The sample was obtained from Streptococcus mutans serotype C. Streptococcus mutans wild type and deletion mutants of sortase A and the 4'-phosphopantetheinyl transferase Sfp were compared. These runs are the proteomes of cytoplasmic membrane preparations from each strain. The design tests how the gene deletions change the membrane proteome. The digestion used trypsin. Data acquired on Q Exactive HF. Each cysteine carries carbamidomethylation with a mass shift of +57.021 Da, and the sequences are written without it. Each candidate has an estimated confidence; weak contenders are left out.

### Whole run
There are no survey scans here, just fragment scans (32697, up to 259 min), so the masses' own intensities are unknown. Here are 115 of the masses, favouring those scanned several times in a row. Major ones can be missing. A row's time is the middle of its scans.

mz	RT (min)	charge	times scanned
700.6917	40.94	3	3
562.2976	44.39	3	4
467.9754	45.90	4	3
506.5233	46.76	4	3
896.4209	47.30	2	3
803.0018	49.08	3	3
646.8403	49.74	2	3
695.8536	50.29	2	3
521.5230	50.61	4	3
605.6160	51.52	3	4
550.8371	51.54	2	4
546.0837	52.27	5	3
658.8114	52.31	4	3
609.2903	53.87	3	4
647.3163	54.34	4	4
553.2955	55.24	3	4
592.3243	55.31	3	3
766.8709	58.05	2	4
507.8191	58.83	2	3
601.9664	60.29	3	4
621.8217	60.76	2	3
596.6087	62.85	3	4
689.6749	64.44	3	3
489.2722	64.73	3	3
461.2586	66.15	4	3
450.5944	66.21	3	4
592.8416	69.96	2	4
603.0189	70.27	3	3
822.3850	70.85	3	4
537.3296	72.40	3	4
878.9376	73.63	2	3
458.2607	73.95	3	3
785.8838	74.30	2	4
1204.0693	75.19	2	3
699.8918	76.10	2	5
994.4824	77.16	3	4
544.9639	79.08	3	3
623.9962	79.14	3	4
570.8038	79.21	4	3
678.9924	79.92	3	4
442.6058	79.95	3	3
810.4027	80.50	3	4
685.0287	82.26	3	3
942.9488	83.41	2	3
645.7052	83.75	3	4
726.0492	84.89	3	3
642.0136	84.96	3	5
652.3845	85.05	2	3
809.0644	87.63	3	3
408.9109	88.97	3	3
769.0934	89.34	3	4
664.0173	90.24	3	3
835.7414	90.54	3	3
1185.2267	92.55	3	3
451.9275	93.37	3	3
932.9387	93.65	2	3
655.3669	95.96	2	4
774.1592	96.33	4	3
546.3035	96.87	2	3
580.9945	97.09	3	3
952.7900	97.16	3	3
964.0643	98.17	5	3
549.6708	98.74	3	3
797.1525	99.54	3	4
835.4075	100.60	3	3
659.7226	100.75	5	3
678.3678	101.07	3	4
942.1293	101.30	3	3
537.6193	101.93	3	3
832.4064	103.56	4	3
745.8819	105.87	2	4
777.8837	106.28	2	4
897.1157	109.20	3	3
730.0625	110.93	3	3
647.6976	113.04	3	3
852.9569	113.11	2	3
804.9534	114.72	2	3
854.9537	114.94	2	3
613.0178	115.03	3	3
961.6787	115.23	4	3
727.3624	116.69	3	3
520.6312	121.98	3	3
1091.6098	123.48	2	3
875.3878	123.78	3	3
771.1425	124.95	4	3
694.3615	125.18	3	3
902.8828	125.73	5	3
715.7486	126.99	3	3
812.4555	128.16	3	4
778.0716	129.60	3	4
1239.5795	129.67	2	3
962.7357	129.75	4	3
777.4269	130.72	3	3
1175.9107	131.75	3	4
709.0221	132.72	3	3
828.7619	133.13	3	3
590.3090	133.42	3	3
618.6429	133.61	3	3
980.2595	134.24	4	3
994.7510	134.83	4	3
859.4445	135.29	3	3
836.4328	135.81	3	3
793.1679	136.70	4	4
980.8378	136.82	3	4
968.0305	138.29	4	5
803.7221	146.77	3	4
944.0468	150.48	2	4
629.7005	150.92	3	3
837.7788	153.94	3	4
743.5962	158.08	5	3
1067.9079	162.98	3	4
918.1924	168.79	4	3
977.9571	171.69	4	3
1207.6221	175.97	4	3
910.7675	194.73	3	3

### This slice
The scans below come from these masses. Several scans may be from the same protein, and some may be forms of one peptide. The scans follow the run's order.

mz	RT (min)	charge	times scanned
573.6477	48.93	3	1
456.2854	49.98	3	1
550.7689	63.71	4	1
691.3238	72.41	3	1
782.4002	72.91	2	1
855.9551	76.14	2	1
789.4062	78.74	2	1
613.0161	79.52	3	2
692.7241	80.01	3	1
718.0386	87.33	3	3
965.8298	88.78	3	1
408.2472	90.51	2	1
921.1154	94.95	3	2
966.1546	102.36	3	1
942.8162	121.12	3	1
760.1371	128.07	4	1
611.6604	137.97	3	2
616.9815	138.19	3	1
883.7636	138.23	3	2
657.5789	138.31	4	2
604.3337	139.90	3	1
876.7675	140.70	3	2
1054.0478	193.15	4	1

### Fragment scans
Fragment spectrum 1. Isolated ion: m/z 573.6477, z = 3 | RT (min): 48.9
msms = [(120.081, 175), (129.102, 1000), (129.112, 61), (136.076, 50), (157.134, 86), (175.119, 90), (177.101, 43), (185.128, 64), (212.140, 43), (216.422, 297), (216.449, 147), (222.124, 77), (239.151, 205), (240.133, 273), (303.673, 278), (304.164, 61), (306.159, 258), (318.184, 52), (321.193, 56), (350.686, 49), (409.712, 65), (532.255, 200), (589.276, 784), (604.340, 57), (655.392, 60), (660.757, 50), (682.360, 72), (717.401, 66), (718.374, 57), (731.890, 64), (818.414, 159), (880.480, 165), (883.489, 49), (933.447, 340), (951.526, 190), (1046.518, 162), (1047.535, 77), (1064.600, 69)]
Candidate sequences:
  QKVGFLLDTKGPEMR - very strong, 99%
From: Pyruvate kinase (pykF, Q8DTX7)
Fragment ions:
m/z 120.08: b2-18^2
m/z 129.11: Imm-R
m/z 175.12: y1
m/z 239.15: b2-18
m/z 240.13: b2-17
m/z 304.16: int VGF
m/z 306.16: y2
m/z 318.18: int GFL
m/z 409.71: y7^2
m/z 532.26: y4
m/z 589.28: y5
m/z 655.39: b6-18
m/z 682.36: y12^2
m/z 731.89: y13^2
m/z 818.41: y7
m/z 933.45: y8

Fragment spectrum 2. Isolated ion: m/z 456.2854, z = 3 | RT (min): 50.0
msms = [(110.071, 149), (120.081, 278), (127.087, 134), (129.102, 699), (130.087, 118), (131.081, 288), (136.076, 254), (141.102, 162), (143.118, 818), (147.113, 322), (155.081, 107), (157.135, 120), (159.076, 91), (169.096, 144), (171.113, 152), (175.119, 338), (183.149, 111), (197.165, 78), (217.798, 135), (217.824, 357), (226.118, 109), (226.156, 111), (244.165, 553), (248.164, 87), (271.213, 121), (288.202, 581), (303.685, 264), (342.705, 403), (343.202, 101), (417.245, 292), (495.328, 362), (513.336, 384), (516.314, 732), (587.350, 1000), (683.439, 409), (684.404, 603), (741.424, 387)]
Candidate sequences:
  KIVATLGPAVEIR - very strong, 99%
From: Pyruvate kinase (pykF, Q8DTX7)
Fragment ions:
m/z 127.09: int GP-28
m/z 141.10: int PA-28
m/z 143.12: int VA-28
m/z 155.08: int GP
m/z 169.10: int PA
m/z 171.11: int VA
m/z 175.12: y1
m/z 226.12: int GPA
m/z 288.20: y2
m/z 342.71: y6^2
m/z 417.25: y3
m/z 495.33: b5-18
m/z 513.34: b5
m/z 516.31: y4
m/z 587.35: y5
m/z 683.44: b7
m/z 684.40: y6
m/z 741.42: y7

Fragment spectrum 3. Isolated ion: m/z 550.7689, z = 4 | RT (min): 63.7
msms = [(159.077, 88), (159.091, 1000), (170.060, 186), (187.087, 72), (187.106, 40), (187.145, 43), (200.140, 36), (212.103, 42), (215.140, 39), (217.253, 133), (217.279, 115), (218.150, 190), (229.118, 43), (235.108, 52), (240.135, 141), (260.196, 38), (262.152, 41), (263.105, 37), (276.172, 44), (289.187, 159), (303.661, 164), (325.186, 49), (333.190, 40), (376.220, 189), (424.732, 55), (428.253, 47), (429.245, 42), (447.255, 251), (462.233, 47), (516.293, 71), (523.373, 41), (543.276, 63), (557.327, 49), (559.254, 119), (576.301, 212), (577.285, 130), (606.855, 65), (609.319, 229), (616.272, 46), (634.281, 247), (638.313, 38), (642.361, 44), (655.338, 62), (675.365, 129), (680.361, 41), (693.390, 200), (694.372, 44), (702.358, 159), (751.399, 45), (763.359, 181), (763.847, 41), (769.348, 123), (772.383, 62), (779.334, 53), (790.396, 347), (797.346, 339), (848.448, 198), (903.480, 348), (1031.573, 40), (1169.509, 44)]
Candidate sequences:
  KFGEDGYWGEKLDVEASAAK - very strong, 99%
From: Pyruvate kinase (pykF, Q8DTX7)
Fragment ions:
m/z 159.08: int AS
m/z 159.09: Imm-W
m/z 200.14: y2-18
m/z 218.15: y2
m/z 229.12: int LD
m/z 276.17: b2
m/z 289.19: y3
m/z 333.19: b3
m/z 376.22: y4
m/z 428.25: int GEKL
m/z 429.25: y5-18
m/z 447.26: y5
m/z 462.23: b4
m/z 516.29: y10^2
m/z 559.25: b5-18
m/z 576.30: y6
m/z 609.32: y12^2
m/z 616.27: b6-18
m/z 634.28: b6
m/z 675.37: y7
m/z 702.36: y13^2
m/z 763.36: b13^2
m/z 769.35: a7
m/z 772.38: y8-18
m/z 779.33: b7-18
m/z 790.40: y8
m/z 797.35: b7
m/z 903.48: y9
m/z 1031.57: y10
m/z 1169.51: b10

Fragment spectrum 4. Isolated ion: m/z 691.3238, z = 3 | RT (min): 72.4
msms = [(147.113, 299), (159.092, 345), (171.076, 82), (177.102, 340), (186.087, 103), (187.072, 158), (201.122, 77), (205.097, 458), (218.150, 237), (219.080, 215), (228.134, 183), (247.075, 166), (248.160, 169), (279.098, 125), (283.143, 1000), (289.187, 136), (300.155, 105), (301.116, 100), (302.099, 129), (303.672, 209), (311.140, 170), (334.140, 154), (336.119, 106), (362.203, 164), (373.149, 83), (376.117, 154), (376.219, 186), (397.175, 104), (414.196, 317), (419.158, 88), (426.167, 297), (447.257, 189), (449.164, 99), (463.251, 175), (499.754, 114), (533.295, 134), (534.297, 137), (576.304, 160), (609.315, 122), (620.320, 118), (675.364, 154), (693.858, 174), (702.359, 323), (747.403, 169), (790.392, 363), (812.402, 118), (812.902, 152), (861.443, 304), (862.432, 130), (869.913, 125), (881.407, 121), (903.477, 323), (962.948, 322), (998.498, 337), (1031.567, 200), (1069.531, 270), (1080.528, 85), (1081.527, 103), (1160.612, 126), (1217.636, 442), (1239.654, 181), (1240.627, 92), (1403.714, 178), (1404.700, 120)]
Relative to scan 3, this peptide measures about 128.10 Da lighter. The peaks in common include scan 3's y5, y6, y7, y8, y9, y10, y12^2 and y13^2. Moved by the same mass: that scan's b3 to 205.10 (b2 here), b4 to 334.14 (b3 here).
Candidate sequences:
  FGEDGYWGEKLDVEASAAK - very strong, 99%
From: Pyruvate kinase (pykF, Q8DTX7)
Fragment ions:
m/z 147.11: y1
m/z 159.09: Imm-W
m/z 177.10: a2
m/z 187.07: int GE
m/z 201.12: y2-17
m/z 205.10: b2
m/z 218.15: y2
m/z 289.19: y3
m/z 300.16: int VEA
m/z 302.10: int GED
m/z 334.14: b3
m/z 336.12: int DGY
m/z 373.15: int WGE
m/z 376.22: y4
m/z 447.26: y5
m/z 449.16: b4
m/z 576.30: y6
m/z 609.32: y12^2
m/z 675.36: y7
m/z 702.36: y13^2
m/z 790.39: y8
m/z 812.40: y15^2
m/z 812.90: y15^2 isotope
m/z 869.91: y16^2
m/z 903.48: y9
m/z 962.95: y18^2
m/z 1031.57: y10
m/z 1160.61: y11
m/z 1217.64: y12
m/z 1403.71: y13

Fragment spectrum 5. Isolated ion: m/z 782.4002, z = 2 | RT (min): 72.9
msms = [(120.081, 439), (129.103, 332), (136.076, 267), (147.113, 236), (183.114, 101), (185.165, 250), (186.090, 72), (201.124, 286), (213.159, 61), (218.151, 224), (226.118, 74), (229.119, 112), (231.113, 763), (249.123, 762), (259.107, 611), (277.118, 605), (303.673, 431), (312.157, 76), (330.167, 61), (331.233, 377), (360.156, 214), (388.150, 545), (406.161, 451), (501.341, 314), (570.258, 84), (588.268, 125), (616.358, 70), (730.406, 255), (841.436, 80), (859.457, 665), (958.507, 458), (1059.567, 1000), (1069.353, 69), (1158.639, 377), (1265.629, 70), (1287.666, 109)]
Candidate sequences:
  EFEVTVENDGIIAK - very strong, 99%
From: Pyruvate kinase (pykF, Q8DTX7)
Fragment ions:
m/z 120.08: Imm-F
m/z 129.10: y1-18
m/z 147.11: y1
m/z 201.12: y2-17
m/z 218.15: y2
m/z 229.12: int EV
m/z 249.12: a2
m/z 259.11: b2-18
m/z 277.12: b2
m/z 312.16: int EVT-18
m/z 330.17: int EVT
m/z 331.23: y3
m/z 388.15: b3-18
m/z 406.16: b3
m/z 501.34: y5
m/z 588.27: b5-18
m/z 616.36: y6
m/z 730.41: y7
m/z 841.44: y8-18
m/z 859.46: y8
m/z 958.51: y9
m/z 1059.57: y10
m/z 1158.64: y11
m/z 1287.67: y12

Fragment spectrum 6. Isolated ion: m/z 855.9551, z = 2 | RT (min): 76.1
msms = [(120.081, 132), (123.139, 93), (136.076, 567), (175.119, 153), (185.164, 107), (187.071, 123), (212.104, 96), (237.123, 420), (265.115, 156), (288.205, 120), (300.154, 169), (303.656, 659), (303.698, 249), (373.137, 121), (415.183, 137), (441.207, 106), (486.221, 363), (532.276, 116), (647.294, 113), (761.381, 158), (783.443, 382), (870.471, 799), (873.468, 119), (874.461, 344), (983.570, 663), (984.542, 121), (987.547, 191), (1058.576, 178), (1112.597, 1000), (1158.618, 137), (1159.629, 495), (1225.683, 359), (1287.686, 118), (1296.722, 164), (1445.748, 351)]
Candidate sequences:
  ADIDALELSGSTHLLR - very strong, 99%
From: Homoserine kinase (thrB, Q8DUG4)
Fragment ions:
m/z 175.12: y1
m/z 187.07: b2
m/z 288.21: y2
m/z 300.15: b3
m/z 415.18: b4
m/z 486.22: b5
m/z 783.44: y7
m/z 870.47: y8
m/z 983.57: y9
m/z 1112.60: y10
m/z 1225.68: y11
m/z 1296.72: y12

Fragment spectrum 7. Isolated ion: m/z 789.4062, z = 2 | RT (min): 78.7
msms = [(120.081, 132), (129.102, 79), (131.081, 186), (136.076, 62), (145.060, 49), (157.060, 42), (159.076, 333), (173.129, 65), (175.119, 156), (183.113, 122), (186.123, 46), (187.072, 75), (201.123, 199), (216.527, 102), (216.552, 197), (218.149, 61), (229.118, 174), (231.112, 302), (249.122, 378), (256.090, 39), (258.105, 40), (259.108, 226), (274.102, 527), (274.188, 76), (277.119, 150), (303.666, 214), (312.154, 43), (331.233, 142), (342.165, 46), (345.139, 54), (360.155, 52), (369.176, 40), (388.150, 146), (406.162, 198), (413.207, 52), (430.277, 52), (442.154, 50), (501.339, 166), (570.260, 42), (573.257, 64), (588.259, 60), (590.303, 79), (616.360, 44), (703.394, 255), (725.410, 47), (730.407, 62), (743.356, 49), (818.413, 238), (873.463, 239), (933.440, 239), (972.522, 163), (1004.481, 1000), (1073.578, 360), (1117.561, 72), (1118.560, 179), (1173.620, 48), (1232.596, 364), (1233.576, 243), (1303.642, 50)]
Against scan 5, the neutral mass is about 14.01 Da heavier. The peaks in common include that scan's b2, b3, y2, y3, y5, y6 and y7. Moved by the same mass: that scan's y8 to 873.46, y9 to 972.52, y10 to 1073.58.
Candidate sequences:
  EFEVTVE(me)NDGIIAK - strong, 90%
From: Pyruvate kinase (pykF, Q8DTX7)
Fragment ions:
m/z 120.08: Imm-F
m/z 129.10: y1-18
m/z 201.12: y2-17
m/z 218.15: y2
m/z 249.12: a2
m/z 259.11: b2-18
m/z 277.12: b2
m/z 331.23: y3
m/z 388.15: b3-18
m/z 406.16: b3
m/z 501.34: y5
m/z 588.26: b5-18
m/z 616.36: y6
m/z 730.41: y7
m/z 873.46: y8
m/z 972.52: y9
m/z 1073.58: y10

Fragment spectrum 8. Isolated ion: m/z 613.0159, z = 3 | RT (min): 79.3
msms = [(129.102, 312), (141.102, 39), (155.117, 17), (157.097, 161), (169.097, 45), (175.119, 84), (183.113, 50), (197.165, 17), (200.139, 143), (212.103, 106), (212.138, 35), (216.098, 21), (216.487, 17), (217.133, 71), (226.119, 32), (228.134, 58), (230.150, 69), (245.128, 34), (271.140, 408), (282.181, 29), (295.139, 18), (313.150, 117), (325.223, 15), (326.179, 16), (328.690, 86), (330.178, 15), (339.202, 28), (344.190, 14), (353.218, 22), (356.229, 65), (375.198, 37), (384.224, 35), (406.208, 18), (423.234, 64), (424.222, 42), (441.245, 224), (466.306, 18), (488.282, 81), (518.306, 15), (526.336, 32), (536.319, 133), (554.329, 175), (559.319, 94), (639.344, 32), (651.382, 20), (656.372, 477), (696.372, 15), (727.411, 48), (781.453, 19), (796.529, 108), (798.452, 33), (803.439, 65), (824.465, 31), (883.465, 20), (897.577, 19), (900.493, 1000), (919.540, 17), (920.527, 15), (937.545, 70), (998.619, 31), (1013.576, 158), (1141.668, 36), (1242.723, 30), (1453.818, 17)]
Candidate sequences:
  GVNIPNTKIPFPALAER - very strong, 99%
From: Pyruvate kinase (pykF, Q8DTX7)
Fragment ions:
m/z 129.10: a2
m/z 141.10: int PA-28
m/z 157.10: b2
m/z 169.10: int PA
m/z 175.12: y1
m/z 200.14: int NI-28
m/z 212.10: int PN
m/z 212.14: int TK-18
m/z 216.10: int NT
m/z 217.13: int PF-28
m/z 228.13: int NI
m/z 230.15: int TK
m/z 245.13: int PF
m/z 271.14: b3
m/z 282.18: int PAL
m/z 295.14: int PNT-18
m/z 313.15: int PNT
m/z 326.18: int NTK-18
m/z 328.69: y6^2
m/z 344.19: int NTK
m/z 353.22: int PALA
m/z 356.23: a4
m/z 375.20: y3
m/z 384.22: b4
m/z 441.25: int PNTK
m/z 488.28: y4
m/z 554.33: int PNTKI
m/z 559.32: y5
m/z 639.34: y6-17
m/z 651.38: int PNTKIP
m/z 656.37: y6
m/z 696.37: b7
m/z 727.41: y13^2
m/z 803.44: y7
m/z 824.47: b8
m/z 883.47: y8-17
m/z 900.49: y8
m/z 919.54: b9-18
m/z 920.53: b9-17
m/z 937.55: b9
m/z 1013.58: y9
m/z 1141.67: y10
m/z 1242.72: y11
m/z 1453.82: y13

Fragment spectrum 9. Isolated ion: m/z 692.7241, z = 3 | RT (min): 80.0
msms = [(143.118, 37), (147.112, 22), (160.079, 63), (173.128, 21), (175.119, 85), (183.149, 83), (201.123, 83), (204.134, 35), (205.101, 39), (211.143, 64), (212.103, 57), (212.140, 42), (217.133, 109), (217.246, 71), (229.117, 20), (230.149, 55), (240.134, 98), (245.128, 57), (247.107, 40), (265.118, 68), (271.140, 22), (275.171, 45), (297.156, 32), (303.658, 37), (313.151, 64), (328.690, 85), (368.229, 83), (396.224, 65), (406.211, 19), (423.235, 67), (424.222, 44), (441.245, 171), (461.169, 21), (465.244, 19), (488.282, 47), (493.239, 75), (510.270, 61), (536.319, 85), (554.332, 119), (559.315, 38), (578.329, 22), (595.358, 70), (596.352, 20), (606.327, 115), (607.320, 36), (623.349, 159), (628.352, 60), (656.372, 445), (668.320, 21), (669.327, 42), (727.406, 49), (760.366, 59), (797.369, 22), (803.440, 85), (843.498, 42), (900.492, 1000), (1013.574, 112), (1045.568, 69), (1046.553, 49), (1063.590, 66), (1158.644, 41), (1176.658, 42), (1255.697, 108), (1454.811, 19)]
Compared with scan 8, this peptide measures about 239.12 Da heavier. Shared peaks include that scan's y4, y5, y6, y6^2, y7, y8, y9 and y13^2. Shifted by that mass: that scan's b2 to 396.22 (b4 here), b3 to 510.27 (b5 here), b4 to 623.35 (b6 here), b8 to 1063.59 (b10 here).
Candidate sequences:
  (pyro)-QKGVNIPNTKIPFPALAER - very strong, 99%
From: Pyruvate kinase (pykF, Q8DTX7)
Fragment ions:
m/z 175.12: y1
m/z 183.15: int IP-28
m/z 211.14: int IP
m/z 212.10: int PN
m/z 212.14: a2
m/z 217.13: int PF-28
m/z 230.15: int TK
m/z 240.13: b2
m/z 245.13: int PF
m/z 271.14: int GVN
m/z 297.16: b3
m/z 313.15: int PNT
m/z 328.69: y6^2
m/z 368.23: a4
m/z 396.22: b4
m/z 441.25: int PNTK
m/z 488.28: y4
m/z 493.24: b5-17
m/z 510.27: b5
m/z 554.33: int PNTKI
m/z 559.32: y5
m/z 595.36: a6
m/z 606.33: b6-17
m/z 623.35: b6
m/z 656.37: y6
m/z 727.41: y13^2
m/z 803.44: y7
m/z 900.49: y8
m/z 1013.57: y9
m/z 1045.57: b10-18
m/z 1046.55: b10-17
m/z 1063.59: b10

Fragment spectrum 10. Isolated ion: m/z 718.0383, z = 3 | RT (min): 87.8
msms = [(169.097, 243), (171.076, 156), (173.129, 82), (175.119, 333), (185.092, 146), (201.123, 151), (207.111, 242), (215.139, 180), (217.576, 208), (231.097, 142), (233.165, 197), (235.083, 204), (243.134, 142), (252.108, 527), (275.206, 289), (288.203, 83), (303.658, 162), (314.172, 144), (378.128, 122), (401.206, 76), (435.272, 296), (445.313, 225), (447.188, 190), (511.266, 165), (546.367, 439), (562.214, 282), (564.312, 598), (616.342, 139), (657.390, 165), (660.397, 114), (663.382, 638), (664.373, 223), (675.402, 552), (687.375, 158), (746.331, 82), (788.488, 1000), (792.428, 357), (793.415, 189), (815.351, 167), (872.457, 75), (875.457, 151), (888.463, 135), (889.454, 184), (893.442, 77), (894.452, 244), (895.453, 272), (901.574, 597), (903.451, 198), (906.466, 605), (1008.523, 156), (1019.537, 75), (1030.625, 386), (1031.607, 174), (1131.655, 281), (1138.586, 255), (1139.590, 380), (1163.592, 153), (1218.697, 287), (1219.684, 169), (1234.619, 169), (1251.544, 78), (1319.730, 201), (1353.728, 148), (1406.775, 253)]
Candidate sequences: unassigned

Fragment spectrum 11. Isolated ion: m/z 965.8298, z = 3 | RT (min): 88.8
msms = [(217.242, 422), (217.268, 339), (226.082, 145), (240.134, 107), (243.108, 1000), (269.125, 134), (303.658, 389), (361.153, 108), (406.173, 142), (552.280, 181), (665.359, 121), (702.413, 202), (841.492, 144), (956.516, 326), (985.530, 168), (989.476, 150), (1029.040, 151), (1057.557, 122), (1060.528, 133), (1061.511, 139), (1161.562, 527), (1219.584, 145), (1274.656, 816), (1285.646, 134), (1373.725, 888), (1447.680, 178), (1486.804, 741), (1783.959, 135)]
Candidate sequences:
  NGAYASYLSGAGPTVIVLTDQDKADQIK - strong, 90%
From: Homoserine kinase (thrB, Q8DUG4)
Fragment ions:
m/z 226.08: b3-17
m/z 243.11: b3
m/z 406.17: b4
m/z 702.41: y6
m/z 956.52: y18^2
m/z 1060.53: y9
m/z 1161.56: y10
m/z 1274.66: y11
m/z 1373.73: y12
m/z 1486.80: y13
m/z 1783.96: y16

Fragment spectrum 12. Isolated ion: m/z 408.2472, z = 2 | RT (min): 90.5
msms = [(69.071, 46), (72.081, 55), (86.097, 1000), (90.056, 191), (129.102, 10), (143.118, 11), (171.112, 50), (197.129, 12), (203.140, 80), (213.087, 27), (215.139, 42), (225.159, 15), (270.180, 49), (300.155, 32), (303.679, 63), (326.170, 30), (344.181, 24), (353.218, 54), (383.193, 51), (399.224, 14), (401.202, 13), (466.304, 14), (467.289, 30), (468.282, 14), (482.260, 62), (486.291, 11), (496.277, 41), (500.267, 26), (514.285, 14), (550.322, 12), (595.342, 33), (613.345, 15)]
Candidate sequences:
  VGLETLIA - very strong, 99%
From: Purine nucleoside phosphorylase DeoD-type (deoD, A0AAX1K441)
Fragment ions:
m/z 72.08: Imm-V
m/z 86.10: Imm-L/I
m/z 90.06: y1
m/z 129.10: a2
m/z 143.12: int GL-28
m/z 171.11: int GL
m/z 197.13: int TL-18
m/z 203.14: y2
m/z 215.14: int TL
m/z 270.18: b3
m/z 300.16: int GLE
m/z 326.17: int LET-18
m/z 344.18: int LET
m/z 399.22: b4
m/z 401.20: int GLET
m/z 482.26: b5-18
m/z 500.27: b5
m/z 595.34: b6-18
m/z 613.35: b6

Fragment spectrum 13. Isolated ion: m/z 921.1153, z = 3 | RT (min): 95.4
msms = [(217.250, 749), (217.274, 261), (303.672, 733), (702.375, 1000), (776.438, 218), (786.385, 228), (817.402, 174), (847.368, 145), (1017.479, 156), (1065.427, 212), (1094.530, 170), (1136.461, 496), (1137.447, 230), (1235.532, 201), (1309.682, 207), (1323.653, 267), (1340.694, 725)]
Candidate sequences:
  HGVQALGIMTISDSLVADEDTTAEER picked at isotope +3 - weak, 60%
From: Purine nucleoside phosphorylase DeoD-type (deoD, A0AAX1K441), if the peptide is right
Fragment ions:
m/z 303.67: b6^2
m/z 776.44: b8
m/z 1065.43: y9
m/z 1136.46: y10
m/z 1235.53: y11
m/z 1323.65: b13

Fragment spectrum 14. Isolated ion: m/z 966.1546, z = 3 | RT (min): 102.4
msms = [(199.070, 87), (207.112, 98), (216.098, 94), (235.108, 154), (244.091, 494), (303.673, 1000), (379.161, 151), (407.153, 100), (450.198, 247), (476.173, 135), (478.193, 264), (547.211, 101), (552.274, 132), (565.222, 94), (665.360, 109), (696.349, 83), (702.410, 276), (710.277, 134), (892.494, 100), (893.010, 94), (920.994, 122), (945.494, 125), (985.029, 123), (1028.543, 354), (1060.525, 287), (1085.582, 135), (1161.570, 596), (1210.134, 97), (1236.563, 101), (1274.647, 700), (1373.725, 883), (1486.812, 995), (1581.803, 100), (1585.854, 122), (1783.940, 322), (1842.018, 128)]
Compared with scan 11, the neutral mass is about 0.97 Da heavier. Recurring here: scan 11's y6, y9, y10, y11, y12 and y13. Moved by the same mass: that scan's b4 to 407.15.
Candidate sequences:
  N(deam)GAYASYLSGAGPTVIVLTDQDKADQIK - very strong, 98%
From: Homoserine kinase (thrB, Q8DUG4)
Fragment ions:
m/z 207.11: int AY-28
m/z 216.10: a3
m/z 235.11: int AY
m/z 244.09: b3
m/z 379.16: a4
m/z 407.15: b4
m/z 450.20: a5
m/z 478.19: b5
m/z 547.21: b6-18
m/z 565.22: b6
m/z 702.41: y6
m/z 710.28: b7-18
m/z 892.49: y16^2
m/z 920.99: y17^2
m/z 945.49: y8
m/z 985.03: y19^2
m/z 1028.54: y20^2
m/z 1060.53: y9
m/z 1161.57: y10
m/z 1210.13: y23^2
m/z 1274.65: y11
m/z 1373.73: y12
m/z 1486.81: y13
m/z 1585.85: y14

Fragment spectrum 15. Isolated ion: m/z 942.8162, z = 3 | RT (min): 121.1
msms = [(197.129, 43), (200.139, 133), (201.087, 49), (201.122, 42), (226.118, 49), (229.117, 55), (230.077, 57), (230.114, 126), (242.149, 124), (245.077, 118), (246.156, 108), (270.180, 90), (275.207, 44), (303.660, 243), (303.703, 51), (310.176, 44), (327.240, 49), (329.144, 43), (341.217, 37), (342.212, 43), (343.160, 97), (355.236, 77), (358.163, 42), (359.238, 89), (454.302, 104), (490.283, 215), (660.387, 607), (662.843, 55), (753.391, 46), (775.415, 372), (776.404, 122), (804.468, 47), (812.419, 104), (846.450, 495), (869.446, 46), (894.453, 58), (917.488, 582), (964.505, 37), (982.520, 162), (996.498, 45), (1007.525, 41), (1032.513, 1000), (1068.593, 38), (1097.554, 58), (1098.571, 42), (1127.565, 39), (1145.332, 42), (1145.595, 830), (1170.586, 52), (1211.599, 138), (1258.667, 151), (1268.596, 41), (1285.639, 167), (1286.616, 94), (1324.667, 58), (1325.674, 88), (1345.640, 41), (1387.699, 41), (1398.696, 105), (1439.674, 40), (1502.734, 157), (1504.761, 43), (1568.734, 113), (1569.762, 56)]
Candidate sequences:
  AKIENQQGIDNIDEIIDAADGIMIAR - very strong, 99%
From: Pyruvate kinase (pykF, Q8DTX7)
Fragment ions:
m/z 200.14: b2
m/z 201.12: int ID-28
m/z 229.12: int ID
m/z 230.08: int DN
m/z 245.08: int DE
m/z 246.16: y2
m/z 342.21: y3-17
m/z 343.16: int IDN
m/z 358.16: int IDE
m/z 359.24: y3
m/z 490.28: y4
m/z 660.39: y6
m/z 662.84: b12^2
m/z 775.42: y7
m/z 812.42: b7
m/z 846.45: y8
m/z 869.45: b8
m/z 917.49: y9
m/z 964.51: b9-18
m/z 982.52: b9
m/z 1032.51: y10
m/z 1097.55: b10
m/z 1127.57: y21-17^2
m/z 1145.60: y11
m/z 1211.60: b11
m/z 1258.67: y12
m/z 1324.67: b12
m/z 1325.67: b12 isotope
m/z 1387.70: y13
m/z 1502.73: y14
m/z 1568.73: b14

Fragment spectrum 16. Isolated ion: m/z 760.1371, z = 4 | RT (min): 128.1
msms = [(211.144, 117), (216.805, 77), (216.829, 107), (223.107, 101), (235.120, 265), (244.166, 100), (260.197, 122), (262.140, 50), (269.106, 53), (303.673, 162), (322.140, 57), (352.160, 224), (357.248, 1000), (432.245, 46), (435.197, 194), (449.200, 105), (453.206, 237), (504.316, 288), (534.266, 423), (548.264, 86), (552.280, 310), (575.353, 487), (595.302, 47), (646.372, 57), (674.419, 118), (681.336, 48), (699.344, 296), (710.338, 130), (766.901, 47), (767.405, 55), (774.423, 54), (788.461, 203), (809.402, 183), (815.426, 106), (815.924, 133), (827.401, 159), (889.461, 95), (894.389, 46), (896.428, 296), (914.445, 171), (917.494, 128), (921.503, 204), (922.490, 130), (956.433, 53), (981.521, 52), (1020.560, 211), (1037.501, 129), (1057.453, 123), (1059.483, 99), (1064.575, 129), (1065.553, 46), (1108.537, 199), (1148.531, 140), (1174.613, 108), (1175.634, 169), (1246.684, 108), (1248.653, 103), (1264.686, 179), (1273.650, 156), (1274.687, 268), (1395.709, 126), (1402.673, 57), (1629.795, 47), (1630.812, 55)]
Candidate sequences:
  DVHTVFQSYALFPHMTVFENVAFPLK - very strong, 99%
From: Spermidine/putrescine import ATP-binding protein PotA (potA, Q8DUF7)
Fragment ions:
m/z 211.14: int PL
m/z 235.12: int PH
m/z 260.20: y2
m/z 269.11: int HM
m/z 322.14: int SYA
m/z 352.16: b3
m/z 357.25: y3
m/z 435.20: b4-18
m/z 449.20: b8-17^2
m/z 453.21: b4
m/z 504.32: y4
m/z 534.27: b5-18
m/z 548.26: b14^3
m/z 552.28: b5
m/z 575.35: y5
m/z 674.42: y6
m/z 681.34: b6-18
m/z 699.34: b6
m/z 766.90: y13^2
m/z 767.41: y13^2 isotope
m/z 788.46: y7
m/z 809.40: b7-18
m/z 815.43: y14^2
m/z 815.92: y14^2 isotope
m/z 827.40: b7
m/z 896.43: b8-18
m/z 914.45: b8
m/z 917.49: y8
m/z 1059.48: b9-18
m/z 1064.58: y9
m/z 1148.53: b10
m/z 1246.68: y11-18
m/z 1264.69: y11
m/z 1395.71: y12

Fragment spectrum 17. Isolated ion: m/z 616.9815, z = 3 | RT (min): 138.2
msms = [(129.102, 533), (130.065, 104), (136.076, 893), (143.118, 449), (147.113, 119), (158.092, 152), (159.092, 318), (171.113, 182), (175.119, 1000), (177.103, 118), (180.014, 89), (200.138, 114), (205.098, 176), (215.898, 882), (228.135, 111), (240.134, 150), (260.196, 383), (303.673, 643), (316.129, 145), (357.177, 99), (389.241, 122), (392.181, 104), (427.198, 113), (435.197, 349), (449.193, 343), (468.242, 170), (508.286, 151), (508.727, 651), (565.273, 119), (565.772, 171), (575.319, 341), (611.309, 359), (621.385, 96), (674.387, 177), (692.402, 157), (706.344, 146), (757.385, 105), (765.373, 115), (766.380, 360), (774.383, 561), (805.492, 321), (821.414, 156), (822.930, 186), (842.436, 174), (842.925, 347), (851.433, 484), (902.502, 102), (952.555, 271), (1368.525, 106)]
Candidate sequences:
  FGLEQGLNFIAISFVR, carrying a calcium ion in place of two protons (+37.947 Da) at an undetermined site - strong, 90%
From: Pyruvate kinase (pykF, Q8DTX7)
Fragment ions:
m/z 158.09: y1-17
m/z 175.12: y1
m/z 177.10: a2
m/z 205.10: b2
m/z 508.29: y4
m/z 611.31: parent-17^3
m/z 674.39: y6-18
m/z 692.40: y6
m/z 757.39: y13-18^2
m/z 766.38: y13^2
m/z 805.49: y7
m/z 822.93: y14^2
m/z 842.44: y15-18^2
m/z 842.93: y15-17^2
m/z 851.43: y15^2
m/z 952.56: y8

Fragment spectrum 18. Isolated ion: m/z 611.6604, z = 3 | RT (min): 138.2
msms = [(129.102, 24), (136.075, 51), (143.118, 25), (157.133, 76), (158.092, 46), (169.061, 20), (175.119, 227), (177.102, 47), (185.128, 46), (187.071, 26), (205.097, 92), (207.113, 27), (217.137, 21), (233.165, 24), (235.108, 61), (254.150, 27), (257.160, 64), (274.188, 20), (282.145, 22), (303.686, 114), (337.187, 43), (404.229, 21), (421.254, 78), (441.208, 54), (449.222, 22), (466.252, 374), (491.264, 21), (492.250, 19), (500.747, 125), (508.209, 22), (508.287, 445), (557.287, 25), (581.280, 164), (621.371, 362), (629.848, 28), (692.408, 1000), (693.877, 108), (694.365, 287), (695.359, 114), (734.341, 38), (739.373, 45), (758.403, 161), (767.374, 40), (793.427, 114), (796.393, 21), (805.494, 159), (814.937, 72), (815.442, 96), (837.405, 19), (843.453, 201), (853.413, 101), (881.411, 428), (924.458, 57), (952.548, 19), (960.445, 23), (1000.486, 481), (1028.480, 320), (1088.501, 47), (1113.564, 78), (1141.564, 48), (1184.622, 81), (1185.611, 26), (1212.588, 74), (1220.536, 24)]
Candidate sequences: not identified

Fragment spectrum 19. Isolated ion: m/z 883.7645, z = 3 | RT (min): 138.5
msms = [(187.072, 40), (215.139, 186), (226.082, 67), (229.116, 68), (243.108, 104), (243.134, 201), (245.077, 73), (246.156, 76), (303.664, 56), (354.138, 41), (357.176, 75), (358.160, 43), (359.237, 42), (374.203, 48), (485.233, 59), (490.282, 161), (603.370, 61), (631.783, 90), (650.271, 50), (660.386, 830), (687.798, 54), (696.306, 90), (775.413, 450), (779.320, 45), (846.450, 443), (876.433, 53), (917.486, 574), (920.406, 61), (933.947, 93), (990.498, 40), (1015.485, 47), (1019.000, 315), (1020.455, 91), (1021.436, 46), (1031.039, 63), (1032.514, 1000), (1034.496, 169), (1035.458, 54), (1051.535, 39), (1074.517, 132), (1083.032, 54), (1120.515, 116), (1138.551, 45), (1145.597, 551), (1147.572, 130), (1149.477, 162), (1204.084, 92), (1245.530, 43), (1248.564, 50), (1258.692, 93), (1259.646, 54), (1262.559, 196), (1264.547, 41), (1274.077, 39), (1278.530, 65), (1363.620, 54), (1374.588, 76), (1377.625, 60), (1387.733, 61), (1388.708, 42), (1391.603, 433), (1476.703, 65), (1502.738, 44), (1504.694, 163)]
Compared with scan 15, this peptide measures about 177.16 Da lighter. The peaks in common include scan 15's y4, y6, y7, y8, y9, y10, y11 and y12. Shifted by that mass: scan 15's b14 to 1391.60 (b12 here).
Candidate sequences:
  IENQQGIDNIDEIIDAADGIMIAR + a sodium ion in place of a proton (+21.982 Da) (site open) - strong, 85%
From: Pyruvate kinase (pykF, Q8DTX7)
Fragment ions:
m/z 187.07: int DA
m/z 215.14: a2
m/z 229.12: int ID
m/z 243.11: int NQ
m/z 243.13: b2
m/z 246.16: y2
m/z 357.18: b3
m/z 359.24: y3
m/z 485.23: b4
m/z 490.28: y4
m/z 603.37: y5
m/z 660.39: y6
m/z 775.41: y7
m/z 846.45: y8
m/z 876.43: y16^2
m/z 917.49: y9
m/z 933.95: y17^2
m/z 990.50: y18^2
m/z 1015.49: y10-17
m/z 1019.00: y19^2
m/z 1032.51: y10
m/z 1074.52: y20-17^2
m/z 1083.03: y20^2
m/z 1138.55: y21-17^2
m/z 1145.60: y11
m/z 1204.08: y22^2
m/z 1245.53: b11-17
m/z 1258.69: y12
m/z 1262.56: b11
m/z 1374.59: b12-17
m/z 1387.73: y13
m/z 1391.60: b12
m/z 1476.70: a13
m/z 1504.69: b13

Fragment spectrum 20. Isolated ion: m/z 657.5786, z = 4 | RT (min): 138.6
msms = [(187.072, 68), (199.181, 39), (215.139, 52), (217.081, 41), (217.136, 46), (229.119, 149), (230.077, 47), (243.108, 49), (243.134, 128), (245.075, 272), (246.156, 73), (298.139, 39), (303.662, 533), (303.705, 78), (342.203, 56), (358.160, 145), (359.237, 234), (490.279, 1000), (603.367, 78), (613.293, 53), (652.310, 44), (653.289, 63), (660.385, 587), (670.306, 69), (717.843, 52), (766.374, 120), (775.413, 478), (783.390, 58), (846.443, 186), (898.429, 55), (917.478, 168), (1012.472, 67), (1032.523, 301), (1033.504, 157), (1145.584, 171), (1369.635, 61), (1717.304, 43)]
Compared with scan 19, this peptide measures about 21.99 Da lighter. The peaks in common include scan 19's y4, y5, y6, y7, y8, y9, y10 and y11. Moved by the same mass: that scan's b12 to 1369.64.
Candidate sequences:
  IENQQGIDNIDEIIDAADGIMIAR - very strong, 99%
From: Pyruvate kinase (pykF, Q8DTX7)
Fragment ions:
m/z 187.07: int DA
m/z 215.14: a2
m/z 217.08: int DE-28
m/z 229.12: int ID
m/z 230.08: int DN
m/z 243.11: int NQ
m/z 243.13: b2
m/z 245.08: int DE
m/z 246.16: y2
m/z 342.20: int IID
m/z 358.16: int IDE
m/z 359.24: y3
m/z 490.28: y4
m/z 603.37: y5
m/z 613.29: b5
m/z 652.31: b6-18
m/z 653.29: b6-17
m/z 660.39: y6
m/z 670.31: b6
m/z 766.37: b7-17
m/z 775.41: y7
m/z 783.39: b7
m/z 846.44: y8
m/z 898.43: b8
m/z 917.48: y9
m/z 1012.47: b9
m/z 1032.52: y10
m/z 1145.58: y11
m/z 1369.64: b12

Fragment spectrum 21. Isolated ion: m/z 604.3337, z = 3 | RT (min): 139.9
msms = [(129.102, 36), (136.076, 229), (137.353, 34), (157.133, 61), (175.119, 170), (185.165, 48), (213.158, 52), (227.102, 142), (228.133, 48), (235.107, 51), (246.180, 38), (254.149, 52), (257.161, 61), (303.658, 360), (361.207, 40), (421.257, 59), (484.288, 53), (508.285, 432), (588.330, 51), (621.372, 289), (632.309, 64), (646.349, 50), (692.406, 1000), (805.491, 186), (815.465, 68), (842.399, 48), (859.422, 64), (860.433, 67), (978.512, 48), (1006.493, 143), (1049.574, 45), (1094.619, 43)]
Against scan 17, the neutral mass is about 37.94 Da lighter. The peaks in common include scan 17's y1, y4, y6 and y7.
Candidate sequences:
  FGLEQGLNFIAISFVR - very strong, 99%
From: Pyruvate kinase (pykF, Q8DTX7)
Fragment ions:
m/z 175.12: y1
m/z 228.13: int LN
m/z 235.11: int SF
m/z 257.16: y2-17
m/z 421.26: y3
m/z 508.29: y4
m/z 621.37: y5
m/z 632.31: b6
m/z 692.41: y6
m/z 805.49: y7
m/z 842.40: b8-17
m/z 859.42: b8
m/z 860.43: b8 isotope
m/z 1006.49: b9
m/z 1049.57: y9-17

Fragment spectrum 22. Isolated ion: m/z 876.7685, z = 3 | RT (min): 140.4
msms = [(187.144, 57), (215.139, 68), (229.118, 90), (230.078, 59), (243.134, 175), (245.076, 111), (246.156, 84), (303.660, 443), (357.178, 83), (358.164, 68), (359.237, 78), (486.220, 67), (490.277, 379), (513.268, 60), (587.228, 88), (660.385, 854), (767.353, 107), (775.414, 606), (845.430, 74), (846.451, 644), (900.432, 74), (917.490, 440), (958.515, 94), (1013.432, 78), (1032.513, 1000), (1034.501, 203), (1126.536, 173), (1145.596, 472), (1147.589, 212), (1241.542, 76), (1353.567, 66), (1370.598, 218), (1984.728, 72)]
Compared with scan 20, the neutral mass is about 1.00 Da heavier. Recurring here: scan 20's y3, y4, y6, y7, y8, y9, y10 and y11.
Candidate sequences:
  IEN(deam)QQGIDNIDEIIDAADGIMIAR - weak, 55%
  IENQ(deam)QGIDNIDEIIDAADGIMIAR - very weak, 30%
These differ only in where the modification sits.
From: Pyruvate kinase (pykF, Q8DTX7)
Fragment ions under the best match:
m/z 215.14: a2
m/z 229.12: int ID
m/z 230.08: int DN
m/z 243.13: b2
m/z 245.08: int EN(deam)
m/z 246.16: y2
m/z 357.18: int ADGI
m/z 358.16: b3
m/z 359.24: y3
m/z 486.22: b4
m/z 490.28: y4
m/z 660.39: y6
m/z 767.35: b7-17
m/z 775.41: y7
m/z 846.45: y8
m/z 917.49: y9
m/z 1032.51: y10
m/z 1126.54: b10
m/z 1145.60: y11
m/z 1353.57: b12-17
m/z 1370.60: b12

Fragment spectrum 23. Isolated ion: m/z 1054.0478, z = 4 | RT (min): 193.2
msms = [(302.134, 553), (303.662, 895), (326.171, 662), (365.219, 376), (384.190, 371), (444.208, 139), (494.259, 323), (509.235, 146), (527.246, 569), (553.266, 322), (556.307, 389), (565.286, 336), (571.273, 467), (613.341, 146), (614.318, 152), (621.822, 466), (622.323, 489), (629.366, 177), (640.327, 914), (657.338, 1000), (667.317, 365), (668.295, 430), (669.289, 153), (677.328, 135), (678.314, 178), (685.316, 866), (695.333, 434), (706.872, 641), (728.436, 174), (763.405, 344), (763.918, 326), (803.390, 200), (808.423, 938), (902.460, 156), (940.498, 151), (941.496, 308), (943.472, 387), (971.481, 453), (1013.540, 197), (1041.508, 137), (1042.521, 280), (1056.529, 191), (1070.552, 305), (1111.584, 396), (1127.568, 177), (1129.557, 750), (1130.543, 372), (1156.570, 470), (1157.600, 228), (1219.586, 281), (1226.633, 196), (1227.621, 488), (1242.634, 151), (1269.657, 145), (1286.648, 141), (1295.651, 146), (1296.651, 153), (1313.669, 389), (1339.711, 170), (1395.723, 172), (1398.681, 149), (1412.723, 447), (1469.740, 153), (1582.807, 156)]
Candidate sequences: not identified

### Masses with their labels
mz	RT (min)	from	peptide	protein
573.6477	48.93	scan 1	QKVGFLLDTKGPEMR	pykF
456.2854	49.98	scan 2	KIVATLGPAVEIR	pykF
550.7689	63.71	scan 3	KFGEDGYWGEKLDVEASAAK	pykF
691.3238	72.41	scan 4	FGEDGYWGEKLDVEASAAK	pykF
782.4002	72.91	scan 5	EFEVTVENDGIIAK	pykF
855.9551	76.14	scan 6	ADIDALELSGSTHLLR	thrB
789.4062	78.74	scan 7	EFEVTVE(me)NDGIIAK	pykF
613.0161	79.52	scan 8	GVNIPNTKIPFPALAER	pykF
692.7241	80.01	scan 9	(pyro)-QKGVNIPNTKIPFPALAER	pykF
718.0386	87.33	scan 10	unknown	-
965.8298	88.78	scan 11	NGAYASYLSGAGPTVIVLTDQDKADQIK	thrB
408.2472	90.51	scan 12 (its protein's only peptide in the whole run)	VGLETLIA	deoD (rests on one peptide)
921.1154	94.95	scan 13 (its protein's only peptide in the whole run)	HGVQALGIMTISDSLVADEDTTAEER picked at isotope +3 (uncertain)	deoD, if the peptide is right (rests on one peptide)
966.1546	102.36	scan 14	N(deam)GAYASYLSGAGPTVIVLTDQDKADQIK	thrB
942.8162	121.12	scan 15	AKIENQQGIDNIDEIIDAADGIMIAR	pykF
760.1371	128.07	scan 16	DVHTVFQSYALFPHMTVFENVAFPLK	potA
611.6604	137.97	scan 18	unknown	-
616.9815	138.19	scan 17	FGLEQGLNFIAISFVR plus a calcium ion in place of two protons (+37.947 Da), site not determined	pykF
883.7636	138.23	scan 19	IENQQGIDNIDEIIDAADGIMIAR with a sodium ion in place of a proton (+21.982 Da) (unlocalised)	pykF
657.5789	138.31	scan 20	IENQQGIDNIDEIIDAADGIMIAR	pykF
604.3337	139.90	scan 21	FGLEQGLNFIAISFVR	pykF
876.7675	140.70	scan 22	IEN(deam)QQGIDNIDEIIDAADGIMIAR (site uncertain)	pykF
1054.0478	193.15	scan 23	unknown	-

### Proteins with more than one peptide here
- Scans 1, 2, 3, 4, 5, 7, 8, 9, 15, 17, 19, 20, 21 and 22: 10 peptides of Pyruvate kinase (pykF, Q8DTX7). These scans cover residues 6-18, 22-41, 81-95, 169-201, 208-223 and 247-272 of its 500 residues.
- Scans 6, 11 and 14: 2 peptides of Homoserine kinase (thrB, Q8DUG4). These scans cover residues 234-277 of its 288 residues.